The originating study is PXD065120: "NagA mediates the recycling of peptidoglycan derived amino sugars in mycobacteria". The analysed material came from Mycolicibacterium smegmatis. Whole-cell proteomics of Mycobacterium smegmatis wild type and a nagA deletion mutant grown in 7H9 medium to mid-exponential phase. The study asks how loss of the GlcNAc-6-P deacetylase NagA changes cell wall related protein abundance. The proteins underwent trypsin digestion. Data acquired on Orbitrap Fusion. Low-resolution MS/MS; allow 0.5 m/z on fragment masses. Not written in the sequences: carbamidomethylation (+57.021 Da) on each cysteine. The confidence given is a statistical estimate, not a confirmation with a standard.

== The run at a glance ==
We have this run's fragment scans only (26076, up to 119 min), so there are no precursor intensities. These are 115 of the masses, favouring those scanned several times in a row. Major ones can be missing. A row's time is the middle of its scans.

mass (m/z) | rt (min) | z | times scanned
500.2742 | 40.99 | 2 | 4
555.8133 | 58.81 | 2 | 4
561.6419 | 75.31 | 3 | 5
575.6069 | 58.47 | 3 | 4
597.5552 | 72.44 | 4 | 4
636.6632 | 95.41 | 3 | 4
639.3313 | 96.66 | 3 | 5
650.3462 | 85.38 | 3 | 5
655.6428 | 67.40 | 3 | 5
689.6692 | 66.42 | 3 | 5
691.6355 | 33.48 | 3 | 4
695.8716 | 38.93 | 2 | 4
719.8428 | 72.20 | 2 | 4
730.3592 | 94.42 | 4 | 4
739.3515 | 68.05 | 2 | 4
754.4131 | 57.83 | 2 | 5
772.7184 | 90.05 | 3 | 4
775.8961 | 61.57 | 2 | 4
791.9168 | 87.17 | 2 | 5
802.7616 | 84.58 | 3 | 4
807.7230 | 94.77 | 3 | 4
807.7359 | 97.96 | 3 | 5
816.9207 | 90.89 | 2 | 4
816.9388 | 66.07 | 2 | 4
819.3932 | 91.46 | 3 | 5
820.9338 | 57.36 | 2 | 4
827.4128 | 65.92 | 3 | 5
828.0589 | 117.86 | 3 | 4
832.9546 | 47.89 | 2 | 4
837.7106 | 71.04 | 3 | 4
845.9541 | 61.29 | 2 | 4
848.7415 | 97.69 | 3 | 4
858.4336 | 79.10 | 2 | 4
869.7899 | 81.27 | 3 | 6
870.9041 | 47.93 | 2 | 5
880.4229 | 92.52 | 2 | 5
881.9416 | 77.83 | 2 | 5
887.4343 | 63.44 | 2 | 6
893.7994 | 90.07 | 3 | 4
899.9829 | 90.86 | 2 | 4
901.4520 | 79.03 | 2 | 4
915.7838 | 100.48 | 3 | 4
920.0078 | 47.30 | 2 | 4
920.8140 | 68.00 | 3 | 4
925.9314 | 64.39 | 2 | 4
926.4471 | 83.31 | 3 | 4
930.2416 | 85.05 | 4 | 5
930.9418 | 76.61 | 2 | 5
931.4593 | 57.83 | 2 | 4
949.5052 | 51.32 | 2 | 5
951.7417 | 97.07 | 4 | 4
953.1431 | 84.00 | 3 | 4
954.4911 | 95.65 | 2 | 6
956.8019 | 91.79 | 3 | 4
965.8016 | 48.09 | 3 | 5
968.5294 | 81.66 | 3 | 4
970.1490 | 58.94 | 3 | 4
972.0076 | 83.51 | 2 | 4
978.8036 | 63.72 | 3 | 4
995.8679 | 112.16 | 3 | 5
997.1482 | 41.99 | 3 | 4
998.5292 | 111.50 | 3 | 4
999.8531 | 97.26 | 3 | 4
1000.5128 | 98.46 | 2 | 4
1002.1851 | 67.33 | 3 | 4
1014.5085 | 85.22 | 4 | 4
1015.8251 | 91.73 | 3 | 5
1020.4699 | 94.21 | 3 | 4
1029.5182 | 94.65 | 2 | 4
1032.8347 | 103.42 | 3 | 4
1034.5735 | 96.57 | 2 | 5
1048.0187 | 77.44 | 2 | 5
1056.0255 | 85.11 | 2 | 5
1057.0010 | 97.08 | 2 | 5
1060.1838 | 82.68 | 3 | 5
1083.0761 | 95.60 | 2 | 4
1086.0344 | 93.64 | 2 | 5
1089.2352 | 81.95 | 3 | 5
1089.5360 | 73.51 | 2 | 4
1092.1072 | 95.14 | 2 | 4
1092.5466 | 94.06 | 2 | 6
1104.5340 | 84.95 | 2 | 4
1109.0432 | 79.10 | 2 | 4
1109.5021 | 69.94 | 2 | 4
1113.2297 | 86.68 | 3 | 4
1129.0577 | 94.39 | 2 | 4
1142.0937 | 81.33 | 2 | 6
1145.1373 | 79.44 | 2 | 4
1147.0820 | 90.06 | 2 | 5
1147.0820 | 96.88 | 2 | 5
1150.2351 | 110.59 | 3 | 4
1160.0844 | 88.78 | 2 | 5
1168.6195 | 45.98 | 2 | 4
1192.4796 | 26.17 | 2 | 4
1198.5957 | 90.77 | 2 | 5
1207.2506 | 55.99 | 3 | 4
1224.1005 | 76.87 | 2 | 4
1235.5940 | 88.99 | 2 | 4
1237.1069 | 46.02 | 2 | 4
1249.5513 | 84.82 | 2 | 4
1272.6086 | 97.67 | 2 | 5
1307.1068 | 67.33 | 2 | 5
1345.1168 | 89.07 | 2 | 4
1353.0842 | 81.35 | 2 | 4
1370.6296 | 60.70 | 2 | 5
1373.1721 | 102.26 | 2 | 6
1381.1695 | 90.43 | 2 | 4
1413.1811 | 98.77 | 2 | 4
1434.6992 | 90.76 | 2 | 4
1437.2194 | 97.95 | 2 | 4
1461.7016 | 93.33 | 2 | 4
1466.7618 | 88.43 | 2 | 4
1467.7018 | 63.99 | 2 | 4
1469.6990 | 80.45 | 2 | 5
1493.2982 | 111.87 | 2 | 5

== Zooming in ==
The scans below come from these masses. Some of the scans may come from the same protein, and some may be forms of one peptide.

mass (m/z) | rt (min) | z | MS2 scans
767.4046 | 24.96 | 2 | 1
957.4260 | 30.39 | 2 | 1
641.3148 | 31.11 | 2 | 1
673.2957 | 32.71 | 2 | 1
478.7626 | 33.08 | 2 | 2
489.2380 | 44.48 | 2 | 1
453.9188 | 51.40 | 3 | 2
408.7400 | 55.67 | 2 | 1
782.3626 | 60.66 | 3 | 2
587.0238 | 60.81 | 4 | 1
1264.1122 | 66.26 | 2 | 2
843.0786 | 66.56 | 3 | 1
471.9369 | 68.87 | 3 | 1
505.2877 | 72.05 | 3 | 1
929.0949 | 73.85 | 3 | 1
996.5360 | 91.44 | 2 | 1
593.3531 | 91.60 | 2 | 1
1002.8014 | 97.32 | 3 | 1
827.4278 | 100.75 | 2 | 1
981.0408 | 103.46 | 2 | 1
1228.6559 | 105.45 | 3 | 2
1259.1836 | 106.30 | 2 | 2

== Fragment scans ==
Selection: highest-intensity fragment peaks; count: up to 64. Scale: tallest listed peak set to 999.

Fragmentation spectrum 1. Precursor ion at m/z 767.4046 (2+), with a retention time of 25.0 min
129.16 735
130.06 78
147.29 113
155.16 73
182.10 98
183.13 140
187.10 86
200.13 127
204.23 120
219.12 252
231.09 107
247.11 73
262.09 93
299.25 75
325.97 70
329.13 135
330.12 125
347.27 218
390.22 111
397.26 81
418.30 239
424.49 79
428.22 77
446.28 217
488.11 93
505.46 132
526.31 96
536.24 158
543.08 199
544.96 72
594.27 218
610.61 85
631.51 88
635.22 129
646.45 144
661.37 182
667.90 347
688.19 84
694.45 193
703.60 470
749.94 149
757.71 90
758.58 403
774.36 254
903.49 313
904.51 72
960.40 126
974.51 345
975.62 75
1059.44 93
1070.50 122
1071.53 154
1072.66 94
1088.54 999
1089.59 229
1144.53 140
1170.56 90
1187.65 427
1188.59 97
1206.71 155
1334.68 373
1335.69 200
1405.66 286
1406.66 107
Possible sequences:
1. KAFVNAELRDGEGK | secure, 99%
Source protein: Acyl-coenzyme A thioesterase THEM4 (MSMEG_0760, A0QQH8)
Matched peaks:
129.16  y1-H2O
182.10  b2-H2O
183.13  b2-NH3
187.10  y2-NH3
200.13  b2
204.23  y2
329.13  b3-H2O
347.27  b3
390.22  y4
418.30  a4
428.22  b4-H2O
446.28  b4
544.96  y10++
594.27  y11++
631.51  b6
661.37  y6
667.90  y12++
694.45  b13++ or y13-H2O++
703.60  y13++
758.58  precursor-H2O++
774.36  y7
903.49  y8
904.51  y8 13C
974.51  y9
975.62  y9 13C
1070.50  y10-H2O
1071.53  y10-NH3
1072.66  y10-NH3 13C
1088.54  y10
1089.59  y10 13C
1144.53  b10
1170.56  y11-NH3
1187.65  y11
1188.59  y11 13C
1334.68  y12
1335.69  y12 13C
1405.66  y13
1406.66  y13 13C

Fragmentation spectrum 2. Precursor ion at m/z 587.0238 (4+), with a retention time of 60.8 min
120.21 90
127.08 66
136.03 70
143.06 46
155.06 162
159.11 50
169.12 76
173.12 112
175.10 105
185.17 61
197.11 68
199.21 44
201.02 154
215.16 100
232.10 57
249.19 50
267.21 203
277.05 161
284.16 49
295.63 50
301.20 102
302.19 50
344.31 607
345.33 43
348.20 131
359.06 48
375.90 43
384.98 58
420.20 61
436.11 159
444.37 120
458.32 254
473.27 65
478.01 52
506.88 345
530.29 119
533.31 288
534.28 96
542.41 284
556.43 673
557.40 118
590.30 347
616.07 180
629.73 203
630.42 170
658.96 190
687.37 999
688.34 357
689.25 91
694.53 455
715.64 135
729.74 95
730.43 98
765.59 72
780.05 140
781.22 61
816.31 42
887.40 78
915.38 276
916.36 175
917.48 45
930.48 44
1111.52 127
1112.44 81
Possible sequences:
1. YHSEHGGFPVFEAAEPGPGFGR | secure, 99%
Source protein: Acyl-coenzyme A thioesterase THEM4 (MSMEG_0760, A0QQH8)
Matched peaks:
120.21  F immonium
175.10  y1
215.16  y2-NH3
232.10  y2
267.21  y5++
295.63  y6++
301.20  b2
344.31  y7++
436.11  y4
444.37  y9++
458.32  b8++
506.88  b9++
533.31  y5
534.28  y5 13C
556.43  b10++
590.30  y6
629.73  b11++
687.37  y7
688.34  y7 13C
694.53  b12++
729.74  b13++
765.59  b14++
816.31  y8
887.40  y9
915.38  b8
916.36  b8 13C
1111.52  b10
1112.44  b10 13C

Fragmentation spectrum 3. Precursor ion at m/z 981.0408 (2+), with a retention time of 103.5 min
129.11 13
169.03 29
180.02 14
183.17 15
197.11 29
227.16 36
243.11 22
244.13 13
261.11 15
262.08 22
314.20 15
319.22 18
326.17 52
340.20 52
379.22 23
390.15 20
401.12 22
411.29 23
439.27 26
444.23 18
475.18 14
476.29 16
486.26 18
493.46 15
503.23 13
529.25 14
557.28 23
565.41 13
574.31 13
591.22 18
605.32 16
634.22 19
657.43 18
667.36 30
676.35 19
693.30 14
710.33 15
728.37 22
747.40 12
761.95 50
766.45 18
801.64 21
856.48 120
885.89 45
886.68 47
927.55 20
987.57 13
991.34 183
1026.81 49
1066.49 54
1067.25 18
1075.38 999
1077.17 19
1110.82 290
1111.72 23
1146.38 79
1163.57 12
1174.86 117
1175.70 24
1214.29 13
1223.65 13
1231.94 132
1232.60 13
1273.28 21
Possible sequences:
1. VPELPGAGSLLAPPWTVEK | probable, 90%
Source protein: Acyl-coenzyme A thioesterase THEM4 (MSMEG_0760, A0QQH8)
Matched peaks:
169.03  a2
197.11  b2
326.17  b3
411.29  a4
439.27  b4
761.95  y15++
856.48  y7
927.55  y8
1174.86  a13

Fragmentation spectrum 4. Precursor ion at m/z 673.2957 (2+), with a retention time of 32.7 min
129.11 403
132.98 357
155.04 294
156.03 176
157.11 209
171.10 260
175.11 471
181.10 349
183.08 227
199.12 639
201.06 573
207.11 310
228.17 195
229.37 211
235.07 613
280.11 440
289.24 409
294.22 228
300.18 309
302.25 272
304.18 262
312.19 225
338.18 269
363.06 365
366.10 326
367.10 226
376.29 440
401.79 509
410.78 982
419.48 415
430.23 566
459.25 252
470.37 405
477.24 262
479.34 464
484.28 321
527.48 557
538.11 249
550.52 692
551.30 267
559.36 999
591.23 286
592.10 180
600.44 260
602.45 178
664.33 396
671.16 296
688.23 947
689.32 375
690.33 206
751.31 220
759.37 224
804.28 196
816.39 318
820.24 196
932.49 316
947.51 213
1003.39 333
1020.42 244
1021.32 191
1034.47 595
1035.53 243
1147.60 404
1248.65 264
Possible sequences:
1. IDPGM[+15.9949]GAPHSSFN | secure, 99%
Source protein: Formamidase (MSMEI_4264, I7FH52)
Matched peaks:
132.98  y1
201.06  a2
280.11  y2
559.36  y11++
591.23  y5
664.33  precursor-H2O++
671.16  y6-NH3
688.23  y6
689.32  y6 13C
759.37  y7
816.39  y8
1020.42  y10
1021.32  y10 13C

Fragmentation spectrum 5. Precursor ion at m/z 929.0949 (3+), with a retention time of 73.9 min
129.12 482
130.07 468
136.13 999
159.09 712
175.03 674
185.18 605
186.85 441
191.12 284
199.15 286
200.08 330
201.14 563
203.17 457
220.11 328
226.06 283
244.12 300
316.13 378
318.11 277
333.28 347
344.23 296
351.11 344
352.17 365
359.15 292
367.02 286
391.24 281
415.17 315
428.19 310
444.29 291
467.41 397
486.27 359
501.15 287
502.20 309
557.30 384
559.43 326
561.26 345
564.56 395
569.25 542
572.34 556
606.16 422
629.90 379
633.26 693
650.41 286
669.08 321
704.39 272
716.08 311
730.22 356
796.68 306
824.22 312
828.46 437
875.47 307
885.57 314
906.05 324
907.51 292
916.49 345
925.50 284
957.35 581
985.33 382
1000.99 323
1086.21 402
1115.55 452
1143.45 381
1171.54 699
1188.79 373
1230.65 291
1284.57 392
Possible sequences:
1. AFEVDHNDGWLLSADGTESALEHGSK | probable, 90%
Source protein: Coenzyme A biosynthesis bifunctional protein CoaBC (coaBC, A0QWT2)
Matched peaks:
129.12  y1-H2O
159.09  W immonium
191.12  a2
201.14  b2-H2O
428.19  y4
557.30  y5
828.46  y8
957.35  y9
985.33  b9
1115.55  y11
1171.54  b10
1230.65  y12
1284.57  b11

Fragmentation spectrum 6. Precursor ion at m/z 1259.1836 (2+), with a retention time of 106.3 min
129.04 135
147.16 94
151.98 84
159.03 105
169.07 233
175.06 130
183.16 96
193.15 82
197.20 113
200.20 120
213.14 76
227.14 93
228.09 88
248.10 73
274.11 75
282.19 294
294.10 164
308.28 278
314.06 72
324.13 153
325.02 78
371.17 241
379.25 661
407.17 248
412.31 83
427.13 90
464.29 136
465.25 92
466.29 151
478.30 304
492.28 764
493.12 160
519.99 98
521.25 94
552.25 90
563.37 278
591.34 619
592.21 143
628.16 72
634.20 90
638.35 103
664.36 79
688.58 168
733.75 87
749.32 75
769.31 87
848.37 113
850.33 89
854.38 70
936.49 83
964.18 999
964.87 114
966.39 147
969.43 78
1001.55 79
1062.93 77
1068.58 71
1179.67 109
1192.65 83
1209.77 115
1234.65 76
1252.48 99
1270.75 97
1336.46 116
Possible sequences:
1. VPPLALPPEPQDAILGGLTGDAFTK | secure, 99%
Source protein: Formamidase (MSMEI_4264, I7FH52)
Matched peaks:
129.04  y1-H2O
147.16  y1
169.07  a2
197.20  b2
248.10  y2
294.10  b3
379.25  a4
407.17  b4
466.29  y4
478.30  b5
563.37  a6
591.34  b6
592.21  b6 13C
638.35  y6
688.58  b7
964.18  y19++
966.39  y10
1192.65  y12
1209.77  y24++

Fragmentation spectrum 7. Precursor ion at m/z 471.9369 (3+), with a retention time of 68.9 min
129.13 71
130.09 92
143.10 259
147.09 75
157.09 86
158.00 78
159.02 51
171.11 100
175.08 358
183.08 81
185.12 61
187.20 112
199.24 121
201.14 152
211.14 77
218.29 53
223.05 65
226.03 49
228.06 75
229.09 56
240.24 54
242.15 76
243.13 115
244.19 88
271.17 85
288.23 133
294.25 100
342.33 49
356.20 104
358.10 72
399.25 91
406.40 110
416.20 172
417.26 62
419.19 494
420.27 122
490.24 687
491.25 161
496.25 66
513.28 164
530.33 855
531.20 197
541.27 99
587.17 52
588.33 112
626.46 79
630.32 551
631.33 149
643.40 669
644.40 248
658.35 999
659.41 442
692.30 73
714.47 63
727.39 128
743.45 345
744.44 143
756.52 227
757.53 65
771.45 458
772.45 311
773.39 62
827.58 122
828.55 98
Possible sequences:
1. RFDAPALLNQLR | secure, 99%
Source protein: AMP-dependent synthetase and ligase (MSMEG_5650, A0R3Z5)
Matched peaks:
129.13  a1
157.09  y1-H2O
175.08  y1
271.17  y2-NH3
288.23  y2
294.25  b5++
399.25  y3-NH3
416.20  y3
417.26  y3 13C
419.19  b3
420.27  b3 13C
490.24  b4
491.25  b4 13C
513.28  y4-NH3
530.33  y4
531.20  y4 13C
587.17  b5
626.46  y5-NH3
643.40  y5
644.40  y5 13C
658.35  b6
659.41  b6 13C
756.52  y6
757.53  y6 13C
771.45  b7
827.58  y7

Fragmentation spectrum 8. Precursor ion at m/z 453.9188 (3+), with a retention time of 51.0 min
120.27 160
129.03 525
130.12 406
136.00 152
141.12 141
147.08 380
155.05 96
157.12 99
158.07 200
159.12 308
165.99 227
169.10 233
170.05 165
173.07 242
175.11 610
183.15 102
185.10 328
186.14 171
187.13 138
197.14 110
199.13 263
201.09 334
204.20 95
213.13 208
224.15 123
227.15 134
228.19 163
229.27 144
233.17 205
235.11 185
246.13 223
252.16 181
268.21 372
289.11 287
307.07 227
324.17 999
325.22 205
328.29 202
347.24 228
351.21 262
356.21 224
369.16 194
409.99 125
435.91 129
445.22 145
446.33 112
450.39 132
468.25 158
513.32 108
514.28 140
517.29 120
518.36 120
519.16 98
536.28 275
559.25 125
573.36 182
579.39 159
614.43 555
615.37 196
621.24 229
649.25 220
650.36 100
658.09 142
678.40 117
Possible sequences:
1. WHPDIPPAVTVK | secure, 99%
Source protein: Formamidase (MSMEI_4264, I7FH52)
Matched peaks:
129.03  y1-H2O
147.08  y1
159.12  W immonium
228.19  y2-H2O
246.13  y2
324.17  b2
347.24  y3
356.21  y7++
446.33  y4
517.29  y5
536.28  b4
614.43  y6
615.37  y6 13C
649.25  b5
650.36  b5 13C

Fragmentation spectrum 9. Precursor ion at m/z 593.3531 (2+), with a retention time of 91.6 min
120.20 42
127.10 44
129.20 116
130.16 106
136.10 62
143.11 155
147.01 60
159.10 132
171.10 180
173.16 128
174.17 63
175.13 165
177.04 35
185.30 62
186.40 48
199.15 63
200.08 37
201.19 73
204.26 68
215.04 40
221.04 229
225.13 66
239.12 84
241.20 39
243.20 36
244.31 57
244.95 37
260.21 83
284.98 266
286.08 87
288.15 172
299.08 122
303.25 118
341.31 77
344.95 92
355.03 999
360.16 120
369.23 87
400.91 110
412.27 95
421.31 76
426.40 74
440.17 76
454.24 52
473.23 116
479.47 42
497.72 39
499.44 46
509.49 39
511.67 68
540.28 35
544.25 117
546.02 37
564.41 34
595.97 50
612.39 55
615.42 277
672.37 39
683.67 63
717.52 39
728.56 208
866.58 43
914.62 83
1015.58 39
Possible sequences:
1. VATWLAALGVGK | secure, 99%
Source protein: AMP-dependent synthetase and ligase (MSMEG_5650, A0R3Z5)
Matched peaks:
129.20  y1-H2O
143.11  a2
147.01  y1
159.10  W immonium
171.10  b2
204.26  y2
303.25  y3
360.16  y4
440.17  b4-H2O
473.23  y5
544.25  y6
615.42  y7
728.56  y8
914.62  y9
1015.58  y10

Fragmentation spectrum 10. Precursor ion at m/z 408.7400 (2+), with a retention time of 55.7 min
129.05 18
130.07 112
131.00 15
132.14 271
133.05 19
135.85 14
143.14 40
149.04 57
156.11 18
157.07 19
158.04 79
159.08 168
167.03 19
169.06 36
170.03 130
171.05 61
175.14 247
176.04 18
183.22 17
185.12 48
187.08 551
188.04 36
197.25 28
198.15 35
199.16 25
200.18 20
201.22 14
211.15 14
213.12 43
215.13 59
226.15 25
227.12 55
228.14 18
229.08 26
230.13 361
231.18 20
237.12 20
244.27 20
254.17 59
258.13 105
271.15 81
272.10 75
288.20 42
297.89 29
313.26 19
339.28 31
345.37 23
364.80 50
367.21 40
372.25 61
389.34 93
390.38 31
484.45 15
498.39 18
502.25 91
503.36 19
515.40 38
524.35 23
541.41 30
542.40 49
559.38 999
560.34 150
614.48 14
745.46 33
Possible sequences:
1. AWGLTIR | secure, 99%
Source protein: AMP-dependent synthetase and ligase (MSMEG_5650, A0R3Z5)
Matched peaks:
159.08  W immonium
175.14  y1
230.13  a2
258.13  b2
271.15  y2-NH3 or y5-H2O++
288.20  y2
372.25  y3-NH3
389.34  y3
390.38  y3 13C
502.25  y4
503.36  y4 13C
541.41  y5-H2O
542.40  y5-NH3
559.38  y5
560.34  y5 13C
745.46  y6

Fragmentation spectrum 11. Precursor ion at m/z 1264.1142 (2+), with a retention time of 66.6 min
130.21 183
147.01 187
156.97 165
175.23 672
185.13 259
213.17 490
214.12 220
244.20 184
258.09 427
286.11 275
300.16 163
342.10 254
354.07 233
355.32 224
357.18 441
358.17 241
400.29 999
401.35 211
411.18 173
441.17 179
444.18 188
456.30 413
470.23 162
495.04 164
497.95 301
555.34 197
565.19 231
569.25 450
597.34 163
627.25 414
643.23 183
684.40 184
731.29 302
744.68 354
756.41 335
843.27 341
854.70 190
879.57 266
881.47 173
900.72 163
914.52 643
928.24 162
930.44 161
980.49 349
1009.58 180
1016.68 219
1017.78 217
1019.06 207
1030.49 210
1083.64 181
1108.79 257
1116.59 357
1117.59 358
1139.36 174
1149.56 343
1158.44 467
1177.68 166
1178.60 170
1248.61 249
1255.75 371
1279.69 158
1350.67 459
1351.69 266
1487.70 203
Possible sequences:
1. IVVGEAVEGWHAYSDASEVQPQR | secure, 99%
Source protein: AMP-dependent synthetase and ligase (MSMEG_5650, A0R3Z5)
Matched peaks:
175.23  y1
185.13  a2
213.17  b2
286.11  y2-NH3
400.29  y3
401.35  y3 13C
470.23  a5
569.25  b6
627.25  y5
744.68  y13++
756.41  y6
843.27  y7 or b16++
914.52  y8
930.44  y16++
1108.79  y20++
1116.59  y10
1158.44  y21++
1177.68  b11
1248.61  b12
1279.69  y11
1350.67  y12
1351.69  y12 13C
1487.70  y13

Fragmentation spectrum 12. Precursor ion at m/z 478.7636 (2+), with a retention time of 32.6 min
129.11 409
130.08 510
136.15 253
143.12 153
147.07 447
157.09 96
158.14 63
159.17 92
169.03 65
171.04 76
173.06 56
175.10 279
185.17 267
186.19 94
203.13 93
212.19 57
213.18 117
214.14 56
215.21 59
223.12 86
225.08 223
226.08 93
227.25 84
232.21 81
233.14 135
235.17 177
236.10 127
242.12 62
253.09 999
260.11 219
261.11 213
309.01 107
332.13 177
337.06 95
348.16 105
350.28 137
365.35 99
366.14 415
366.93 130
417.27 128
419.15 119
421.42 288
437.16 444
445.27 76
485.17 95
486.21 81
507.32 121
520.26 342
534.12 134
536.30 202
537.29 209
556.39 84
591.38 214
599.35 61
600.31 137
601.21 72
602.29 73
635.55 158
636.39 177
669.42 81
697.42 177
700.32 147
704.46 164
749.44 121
Possible sequences:
1. DHLAPYLK | secure, 99%
Source protein: AMP-dependent synthetase and ligase (MSMEG_5650, A0R3Z5)
Matched peaks:
129.11  y1-H2O
130.08  y1-NH3
136.15  Y immonium
147.07  y1
225.08  a2
242.12  y2-H2O
253.09  b2
260.11  y2
348.16  b3-H2O
366.14  b3
419.15  b4-H2O
421.42  y7++
437.16  b4
520.26  y4
591.38  y5
704.46  y6

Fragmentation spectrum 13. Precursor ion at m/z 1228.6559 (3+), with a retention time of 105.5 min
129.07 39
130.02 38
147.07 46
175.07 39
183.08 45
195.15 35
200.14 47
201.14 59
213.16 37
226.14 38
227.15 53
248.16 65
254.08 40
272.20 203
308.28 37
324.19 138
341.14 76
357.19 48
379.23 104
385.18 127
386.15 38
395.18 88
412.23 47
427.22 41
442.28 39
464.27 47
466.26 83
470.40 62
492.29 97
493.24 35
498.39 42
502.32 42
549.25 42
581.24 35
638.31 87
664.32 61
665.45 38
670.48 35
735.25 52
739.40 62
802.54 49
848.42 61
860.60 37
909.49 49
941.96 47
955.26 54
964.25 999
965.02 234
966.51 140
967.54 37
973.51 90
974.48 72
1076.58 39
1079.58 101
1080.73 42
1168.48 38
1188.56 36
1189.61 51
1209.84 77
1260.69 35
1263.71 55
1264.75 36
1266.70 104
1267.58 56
Relative to scan 6, the neutral mass is about 1166.59 Da heavier. Shared peaks include that scan's y1, y2, y4, y6, y10, y19++ and y24++.
Possible sequences:
1. EAALIATDPERVPPLALPPEPQDAILGGLTGDAFTK | secure, 99%
Source protein: Formamidase (MSMEI_4264, I7FH52)
Matched peaks:
129.07  y1-H2O
147.07  y1
183.08  b2-H2O
201.14  b2
248.16  y2
254.08  b3-H2O
272.20  b3
357.19  a4
385.18  b4
386.15  b4 13C
395.18  y3
466.26  y4
498.39  b5
581.24  y5
638.31  y6
670.48  b7
739.40  y7
802.54  y16++
909.49  y9
964.25  y19++
966.51  y10
967.54  y10 13C
1079.58  y11
1080.73  y11 13C
1209.84  y24++
1263.71  y13
1264.75  y13 13C
1266.70  b12
1267.58  b12 13C

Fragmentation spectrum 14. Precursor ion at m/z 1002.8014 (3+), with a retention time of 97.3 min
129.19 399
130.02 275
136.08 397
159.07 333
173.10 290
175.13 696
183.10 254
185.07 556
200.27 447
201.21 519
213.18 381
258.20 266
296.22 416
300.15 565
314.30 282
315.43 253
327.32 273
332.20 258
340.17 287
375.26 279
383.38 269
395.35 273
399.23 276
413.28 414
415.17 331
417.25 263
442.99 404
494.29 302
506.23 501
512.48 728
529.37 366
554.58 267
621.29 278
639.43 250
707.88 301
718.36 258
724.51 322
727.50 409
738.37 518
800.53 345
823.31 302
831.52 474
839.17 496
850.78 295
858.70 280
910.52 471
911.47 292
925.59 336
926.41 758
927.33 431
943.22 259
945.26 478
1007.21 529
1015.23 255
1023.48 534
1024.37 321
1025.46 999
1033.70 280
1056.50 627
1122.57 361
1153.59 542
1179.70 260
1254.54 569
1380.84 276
Possible sequences:
1. GNDRPALWIVEEDGAETQVSFADMAER | secure, 99%
Source protein: AMP-dependent synthetase and ligase (MSMEG_5650, A0R3Z5)
Matched peaks:
159.07  W immonium
175.13  y1
375.26  y3
506.23  y4
512.48  b9++
621.29  y5
910.52  b8
911.47  b8 13C
926.41  y8
927.33  y8 13C
943.22  y17++
1023.48  b9
1024.37  b9 13C
1025.46  y9
1122.57  b10
1153.59  y10
1254.54  y11

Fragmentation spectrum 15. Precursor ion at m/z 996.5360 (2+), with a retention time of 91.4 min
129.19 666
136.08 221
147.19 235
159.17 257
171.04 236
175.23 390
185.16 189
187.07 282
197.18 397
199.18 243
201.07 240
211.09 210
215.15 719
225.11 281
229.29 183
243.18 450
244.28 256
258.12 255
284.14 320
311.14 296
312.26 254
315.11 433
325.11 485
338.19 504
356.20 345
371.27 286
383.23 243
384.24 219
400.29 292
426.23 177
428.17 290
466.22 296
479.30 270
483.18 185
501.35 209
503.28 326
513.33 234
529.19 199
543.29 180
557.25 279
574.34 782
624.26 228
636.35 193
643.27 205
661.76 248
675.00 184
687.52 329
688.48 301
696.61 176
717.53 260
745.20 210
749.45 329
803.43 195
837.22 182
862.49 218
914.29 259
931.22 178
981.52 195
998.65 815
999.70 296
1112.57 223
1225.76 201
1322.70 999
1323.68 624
Possible sequences:
1. EILGAGEPLNPDVIAQVEK | secure, 99%
Source protein: AMP-dependent synthetase and ligase (MSMEG_5650, A0R3Z5)
Matched peaks:
129.19  y1-H2O
147.19  y1
215.15  a2
225.11  b2-H2O
243.18  b2
258.12  y2-H2O
338.19  b3-H2O
356.20  b3
466.22  b5-H2O
503.28  y4
513.33  a6
557.25  y5-NH3 or y10++
574.34  y5
687.52  y6
717.53  y13-H2O++
749.45  b8-H2O
862.49  b9-H2O
981.52  y9-NH3
998.65  y9
999.70  y9 13C
1112.57  y10
1225.76  y11
1322.70  y12
1323.68  y12 13C

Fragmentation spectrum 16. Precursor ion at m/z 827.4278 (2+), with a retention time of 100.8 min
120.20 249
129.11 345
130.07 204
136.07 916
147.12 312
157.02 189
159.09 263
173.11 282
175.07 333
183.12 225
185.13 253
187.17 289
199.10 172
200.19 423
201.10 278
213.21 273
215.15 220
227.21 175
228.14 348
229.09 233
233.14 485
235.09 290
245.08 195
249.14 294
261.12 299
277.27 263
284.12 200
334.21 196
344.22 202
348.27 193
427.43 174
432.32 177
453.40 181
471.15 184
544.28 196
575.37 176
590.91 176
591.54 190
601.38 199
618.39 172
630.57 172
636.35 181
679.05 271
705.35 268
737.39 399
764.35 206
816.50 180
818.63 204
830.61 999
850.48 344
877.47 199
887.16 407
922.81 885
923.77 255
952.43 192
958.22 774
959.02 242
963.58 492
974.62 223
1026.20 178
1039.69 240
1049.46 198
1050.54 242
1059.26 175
Possible sequences:
1. FEADEVLLTVQFSR | probable, 90%
Source protein: Acyl-coenzyme A thioesterase THEM4 (MSMEG_0760, A0QQH8)
Matched peaks:
157.02  y1-H2O
175.07  y1
249.14  a2
277.27  b2
348.27  b3
618.39  y5-H2O
636.35  y5
737.39  y6
818.63  precursor-H2O++
850.48  y7
963.58  y8

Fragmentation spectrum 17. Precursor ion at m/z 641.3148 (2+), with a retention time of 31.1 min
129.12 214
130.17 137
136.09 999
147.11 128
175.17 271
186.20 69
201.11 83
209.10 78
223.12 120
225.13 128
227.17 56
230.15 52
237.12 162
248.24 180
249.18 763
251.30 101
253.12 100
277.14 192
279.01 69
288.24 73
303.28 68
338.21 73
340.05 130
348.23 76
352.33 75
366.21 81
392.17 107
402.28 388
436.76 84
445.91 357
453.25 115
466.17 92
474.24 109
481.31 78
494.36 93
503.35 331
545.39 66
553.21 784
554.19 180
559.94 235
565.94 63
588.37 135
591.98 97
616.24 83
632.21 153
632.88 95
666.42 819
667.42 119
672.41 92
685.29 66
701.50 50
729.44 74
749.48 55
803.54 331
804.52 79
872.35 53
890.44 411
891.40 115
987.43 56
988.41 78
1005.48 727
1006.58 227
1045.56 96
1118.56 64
Possible sequences:
1. YLDSHLSYQR | secure, 99%
Source protein: Formamidase (MSMEI_4264, I7FH52)
Matched peaks:
175.17  y1
249.18  a2
277.14  b2
303.28  y2
392.17  b3
402.28  y6++
436.76  y7-H2O++
445.91  y7++
466.17  y3
494.36  y8-H2O++
503.35  y8++
553.21  y4
554.19  y4 13C
559.94  y9++
616.24  b5
632.21  precursor-H2O++
666.42  y5
667.42  y5 13C
729.44  b6
803.54  y6
804.52  y6 13C
872.35  y7-H2O
890.44  y7
891.40  y7 13C
987.43  y8-H2O
988.41  y8-NH3
1005.48  y8
1006.58  y8 13C
1118.56  y9

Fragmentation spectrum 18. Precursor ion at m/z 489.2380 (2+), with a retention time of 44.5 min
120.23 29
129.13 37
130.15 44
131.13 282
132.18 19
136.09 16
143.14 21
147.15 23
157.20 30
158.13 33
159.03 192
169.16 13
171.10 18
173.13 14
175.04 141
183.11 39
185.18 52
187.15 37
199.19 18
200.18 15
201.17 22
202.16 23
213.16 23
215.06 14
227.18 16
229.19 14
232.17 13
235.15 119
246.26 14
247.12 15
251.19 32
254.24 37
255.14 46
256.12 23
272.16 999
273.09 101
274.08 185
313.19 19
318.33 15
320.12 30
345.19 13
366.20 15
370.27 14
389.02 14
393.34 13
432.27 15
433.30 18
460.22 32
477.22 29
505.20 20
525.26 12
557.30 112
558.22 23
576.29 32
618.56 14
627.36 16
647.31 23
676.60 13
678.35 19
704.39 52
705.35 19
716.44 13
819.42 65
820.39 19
Possible sequences:
1. SADFGLDPR | secure, 99%
Source protein: Acyl-coenzyme A thioesterase THEM4 (MSMEG_0760, A0QQH8)
Matched peaks:
131.13  a2
157.20  y1-H2O
158.13  y1-NH3
159.03  b2
175.04  y1
254.24  y2-H2O
255.14  y2-NH3
272.16  y2
274.08  b3
460.22  b5-H2O
557.30  y5
558.22  y5 13C
704.39  y6
705.35  y6 13C
819.42  y7
820.39  y7 13C

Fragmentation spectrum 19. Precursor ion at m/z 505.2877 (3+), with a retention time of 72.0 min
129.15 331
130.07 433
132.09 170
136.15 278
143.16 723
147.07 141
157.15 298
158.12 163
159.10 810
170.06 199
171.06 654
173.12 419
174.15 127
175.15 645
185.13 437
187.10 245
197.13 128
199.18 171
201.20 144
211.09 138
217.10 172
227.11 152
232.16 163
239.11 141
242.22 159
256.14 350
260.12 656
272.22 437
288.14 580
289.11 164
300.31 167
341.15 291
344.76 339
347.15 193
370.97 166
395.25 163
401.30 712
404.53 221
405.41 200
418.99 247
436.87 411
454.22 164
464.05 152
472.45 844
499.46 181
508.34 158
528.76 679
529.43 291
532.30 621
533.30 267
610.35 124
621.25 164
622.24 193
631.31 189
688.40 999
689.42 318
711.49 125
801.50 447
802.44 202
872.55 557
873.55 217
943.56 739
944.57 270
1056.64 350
Relative to scan 9, the neutral mass is about 328.15 Da heavier. Shared peaks include that scan's b2. Moved by the same mass: that scan's y2 to 532.30 (y5 here), y3 to 631.31 (y6 here), y4 to 688.40 (y7 here), y5 to 801.50 (y8 here), y6 to 872.55 (y9 here).
Possible sequences:
1. VATWLAALGVGKGDR | secure, 99%
Source protein: AMP-dependent synthetase and ligase (MSMEG_5650, A0R3Z5)
Matched peaks:
143.16  a2
157.15  y1-H2O
159.10  W immonium
171.06  b2
175.15  y1
272.22  b3
344.76  y7++
347.15  y3
401.30  y8++
436.87  y9++
472.45  y10++
499.46  precursor-H2O+++
528.76  y11++
532.30  y5
533.30  y5 13C
622.24  y12++
631.31  y6
688.40  y7
689.42  y7 13C
801.50  y8
802.44  y8 13C
872.55  y9
873.55  y9 13C
943.56  y10
944.57  y10 13C
1056.64  y11

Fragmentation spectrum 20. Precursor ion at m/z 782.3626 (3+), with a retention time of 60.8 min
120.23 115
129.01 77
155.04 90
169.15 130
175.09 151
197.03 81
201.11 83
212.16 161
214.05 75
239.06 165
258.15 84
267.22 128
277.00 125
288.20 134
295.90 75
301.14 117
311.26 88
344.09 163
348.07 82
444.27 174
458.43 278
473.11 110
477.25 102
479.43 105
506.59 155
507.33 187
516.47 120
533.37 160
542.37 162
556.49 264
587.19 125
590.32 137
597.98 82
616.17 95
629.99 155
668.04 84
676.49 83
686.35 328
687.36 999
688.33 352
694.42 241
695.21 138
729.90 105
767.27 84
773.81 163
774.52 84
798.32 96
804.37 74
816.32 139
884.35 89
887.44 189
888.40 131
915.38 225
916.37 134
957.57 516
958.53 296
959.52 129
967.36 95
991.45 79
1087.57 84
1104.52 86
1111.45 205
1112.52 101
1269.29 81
Same neutral mass as scan 2, at another charge and at about the same time. The peaks in common include that scan's y5, y5++, y6, y6++, y7, y8, y9 and y9++.
Possible sequences:
1. YHSEHGGFPVFEAAEPGPGFGR | secure, 99%
Source protein: Acyl-coenzyme A thioesterase THEM4 (MSMEG_0760, A0QQH8)
Matched peaks:
120.23  F immonium
175.09  y1
214.05  y2-H2O
267.22  y5++
295.90  y6++
301.14  b2
444.27  y9++
458.43  b8++
533.37  y5
556.49  b10++
590.32  y6
629.99  b11++
687.36  y7
688.33  y7 13C
694.42  b12++
729.90  b13++
816.32  y8
887.44  y9
888.40  y9 13C
915.38  b8
916.37  b8 13C
958.53  y10
959.52  y10 13C
1087.57  y11
1111.45  b10
1112.52  b10 13C

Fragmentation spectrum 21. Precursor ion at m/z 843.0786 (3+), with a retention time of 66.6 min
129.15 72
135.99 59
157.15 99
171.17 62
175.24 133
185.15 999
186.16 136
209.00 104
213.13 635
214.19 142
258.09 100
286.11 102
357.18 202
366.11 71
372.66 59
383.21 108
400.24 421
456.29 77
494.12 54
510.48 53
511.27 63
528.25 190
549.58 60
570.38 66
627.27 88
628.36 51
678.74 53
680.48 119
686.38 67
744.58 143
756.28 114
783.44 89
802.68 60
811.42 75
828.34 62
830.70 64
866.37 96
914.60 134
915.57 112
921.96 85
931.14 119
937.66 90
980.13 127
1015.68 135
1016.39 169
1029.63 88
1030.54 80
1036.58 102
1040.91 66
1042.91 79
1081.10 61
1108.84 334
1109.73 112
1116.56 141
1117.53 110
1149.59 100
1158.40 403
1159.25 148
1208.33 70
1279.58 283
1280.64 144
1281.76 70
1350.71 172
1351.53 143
Same neutral mass as scan 11, in a different charge state and at about the same time. Recurring here: scan 11's y6, y8, y10, y11, y12, y13++, y20++ and y21++.
Possible sequences:
1. IVVGEAVEGWHAYSDASEVQPQR | secure, 99%
Source protein: AMP-dependent synthetase and ligase (MSMEG_5650, A0R3Z5)
Matched peaks:
135.99  Y immonium
157.15  y1-H2O
175.24  y1
185.15  a2
213.13  b2
286.11  y2-NH3
383.21  y3-NH3
400.24  y3
511.27  y4-NH3
528.25  y4
627.27  y5
744.58  y13++
756.28  y6
828.34  y14-H2O++
866.37  y15++
914.60  y8
980.13  y17++
1015.68  y18++
1029.63  y9
1108.84  y20++
1116.56  y10
1117.53  y10 13C
1158.40  y21++
1279.58  y11
1280.64  y11 13C
1350.71  y12
1351.53  y12 13C

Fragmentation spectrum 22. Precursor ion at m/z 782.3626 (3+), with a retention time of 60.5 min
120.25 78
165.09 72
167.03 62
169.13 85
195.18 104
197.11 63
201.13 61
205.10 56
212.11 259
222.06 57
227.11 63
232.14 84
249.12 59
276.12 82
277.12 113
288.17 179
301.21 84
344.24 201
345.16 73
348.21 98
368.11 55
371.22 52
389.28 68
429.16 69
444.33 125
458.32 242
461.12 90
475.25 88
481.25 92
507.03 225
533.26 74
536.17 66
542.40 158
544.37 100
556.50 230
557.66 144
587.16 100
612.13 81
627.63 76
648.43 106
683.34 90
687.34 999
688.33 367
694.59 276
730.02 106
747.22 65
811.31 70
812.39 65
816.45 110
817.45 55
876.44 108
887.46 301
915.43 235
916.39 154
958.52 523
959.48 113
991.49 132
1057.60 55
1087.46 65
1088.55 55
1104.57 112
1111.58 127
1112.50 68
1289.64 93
The same precursor as scan 20 and at about the same time. The peaks in common include that scan's b13++, y5, y7, y8, y9, y9++, y10 and y11.
Possible sequences:
1. YHSEHGGFPVFEAAEPGPGFGR | secure, 99%
Source protein: Acyl-coenzyme A thioesterase THEM4 (MSMEG_0760, A0QQH8)
Matched peaks:
120.25  F immonium
232.14  y2
301.21  b2
344.24  y7++
444.33  y9++
458.32  b8++
507.03  b9++
533.26  y5
544.37  y11++
556.50  b10++
683.34  a6
687.34  y7
688.33  y7 13C
694.59  b12++
730.02  b13++
816.45  y8
817.45  y8 13C
887.46  y9
915.43  b8
916.39  b8 13C
958.52  y10
959.48  y10 13C
1057.60  b20++
1087.46  y11
1088.55  y11 13C
1111.58  b10
1112.50  b10 13C

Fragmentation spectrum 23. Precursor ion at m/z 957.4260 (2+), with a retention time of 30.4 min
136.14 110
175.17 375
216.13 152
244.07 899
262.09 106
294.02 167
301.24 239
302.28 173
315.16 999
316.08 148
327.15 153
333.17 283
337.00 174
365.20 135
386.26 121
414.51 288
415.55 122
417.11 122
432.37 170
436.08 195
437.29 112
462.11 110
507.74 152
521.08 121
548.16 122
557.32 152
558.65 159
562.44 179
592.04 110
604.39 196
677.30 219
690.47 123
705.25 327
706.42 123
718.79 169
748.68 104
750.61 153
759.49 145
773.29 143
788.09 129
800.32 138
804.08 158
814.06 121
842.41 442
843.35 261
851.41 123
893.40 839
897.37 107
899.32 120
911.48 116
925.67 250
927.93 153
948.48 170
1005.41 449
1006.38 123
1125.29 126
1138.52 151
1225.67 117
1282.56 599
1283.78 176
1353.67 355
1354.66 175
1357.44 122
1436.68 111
Possible sequences:
1. NEAVM[+15.9949]AGGYYHTGDVASR | secure, 99%
Source protein: AMP-dependent synthetase and ligase (MSMEG_5650, A0R3Z5)
Matched peaks:
136.14  Y immonium
175.17  y1
216.13  a2
244.07  b2
262.09  y2
315.16  b3
333.17  y3
386.26  a4
432.37  y4
604.39  y6
677.30  y13++
705.25  y7
706.42  y7 13C
800.32  y15++
842.41  y8
843.35  y8 13C
948.48  precursor-H2O++
1005.41  y9
1006.38  y9 13C
1225.67  y11
1282.56  y12
1353.67  y13
1354.66  y13 13C

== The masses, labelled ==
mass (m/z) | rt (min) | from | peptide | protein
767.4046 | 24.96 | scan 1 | KAFVNAELRDGEGK | Acyl-coenzyme A thioesterase THEM4 (A0QQH8)
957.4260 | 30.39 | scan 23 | NEAVM[+15.9949]AGGYYHTGDVASR | AMP-dependent synthetase and ligase (A0R3Z5)
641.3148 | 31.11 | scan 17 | YLDSHLSYQR | Formamidase (I7FH52)
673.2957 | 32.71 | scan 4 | IDPGM[+15.9949]GAPHSSFN | Formamidase (I7FH52)
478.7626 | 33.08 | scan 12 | DHLAPYLK | AMP-dependent synthetase and ligase (A0R3Z5)
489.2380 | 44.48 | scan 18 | SADFGLDPR | Acyl-coenzyme A thioesterase THEM4 (A0QQH8)
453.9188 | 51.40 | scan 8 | WHPDIPPAVTVK | Formamidase (I7FH52)
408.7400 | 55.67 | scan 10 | AWGLTIR | AMP-dependent synthetase and ligase (A0R3Z5)
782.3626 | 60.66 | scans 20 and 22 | YHSEHGGFPVFEAAEPGPGFGR | Acyl-coenzyme A thioesterase THEM4 (A0QQH8)
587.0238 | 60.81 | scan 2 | YHSEHGGFPVFEAAEPGPGFGR | Acyl-coenzyme A thioesterase THEM4 (A0QQH8)
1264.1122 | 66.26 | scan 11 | IVVGEAVEGWHAYSDASEVQPQR | AMP-dependent synthetase and ligase (A0R3Z5)
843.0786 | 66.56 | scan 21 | IVVGEAVEGWHAYSDASEVQPQR | AMP-dependent synthetase and ligase (A0R3Z5)
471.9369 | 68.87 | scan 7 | RFDAPALLNQLR | AMP-dependent synthetase and ligase (A0R3Z5)
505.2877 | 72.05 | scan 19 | VATWLAALGVGKGDR | AMP-dependent synthetase and ligase (A0R3Z5)
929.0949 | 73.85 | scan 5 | AFEVDHNDGWLLSADGTESALEHGSK | coaBC
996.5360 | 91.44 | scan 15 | EILGAGEPLNPDVIAQVEK | AMP-dependent synthetase and ligase (A0R3Z5)
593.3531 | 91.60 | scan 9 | VATWLAALGVGK | AMP-dependent synthetase and ligase (A0R3Z5)
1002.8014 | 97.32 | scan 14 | GNDRPALWIVEEDGAETQVSFADMAER | AMP-dependent synthetase and ligase (A0R3Z5)
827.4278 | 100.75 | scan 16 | FEADEVLLTVQFSR | Acyl-coenzyme A thioesterase THEM4 (A0QQH8)
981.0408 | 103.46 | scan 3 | VPELPGAGSLLAPPWTVEK | Acyl-coenzyme A thioesterase THEM4 (A0QQH8)
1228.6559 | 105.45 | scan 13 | EAALIATDPERVPPLALPPEPQDAILGGLTGDAFTK | Formamidase (I7FH52)
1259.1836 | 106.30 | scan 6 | VPPLALPPEPQDAILGGLTGDAFTK | Formamidase (I7FH52)

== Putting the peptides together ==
- Scans 1, 2, 3, 16, 18, 20 and 22: 5 peptides of Acyl-coenzyme A thioesterase THEM4 (MSMEG_0760, A0QQH8). These scans cover residues 2-10, 16-37, 88-120 and 186-199 of its 216 residues.
- Scans 4, 6, 8, 13 and 17: 5 peptides of Formamidase (MSMEI_4264, I7FH52). These scans cover residues 25-36, 180-215, 331-340 and 406-418 of its 418 residues.
- Scans 7, 9, 10, 11, 12, 14, 15, 19, 21 and 23: 9 peptides of AMP-dependent synthetase and ligase (MSMEG_5650, A0R3Z5). These scans cover residues 51-77, 81-95, 164-186, 271-282, 313-338, 410-427 and 508-515 of its 562 residues.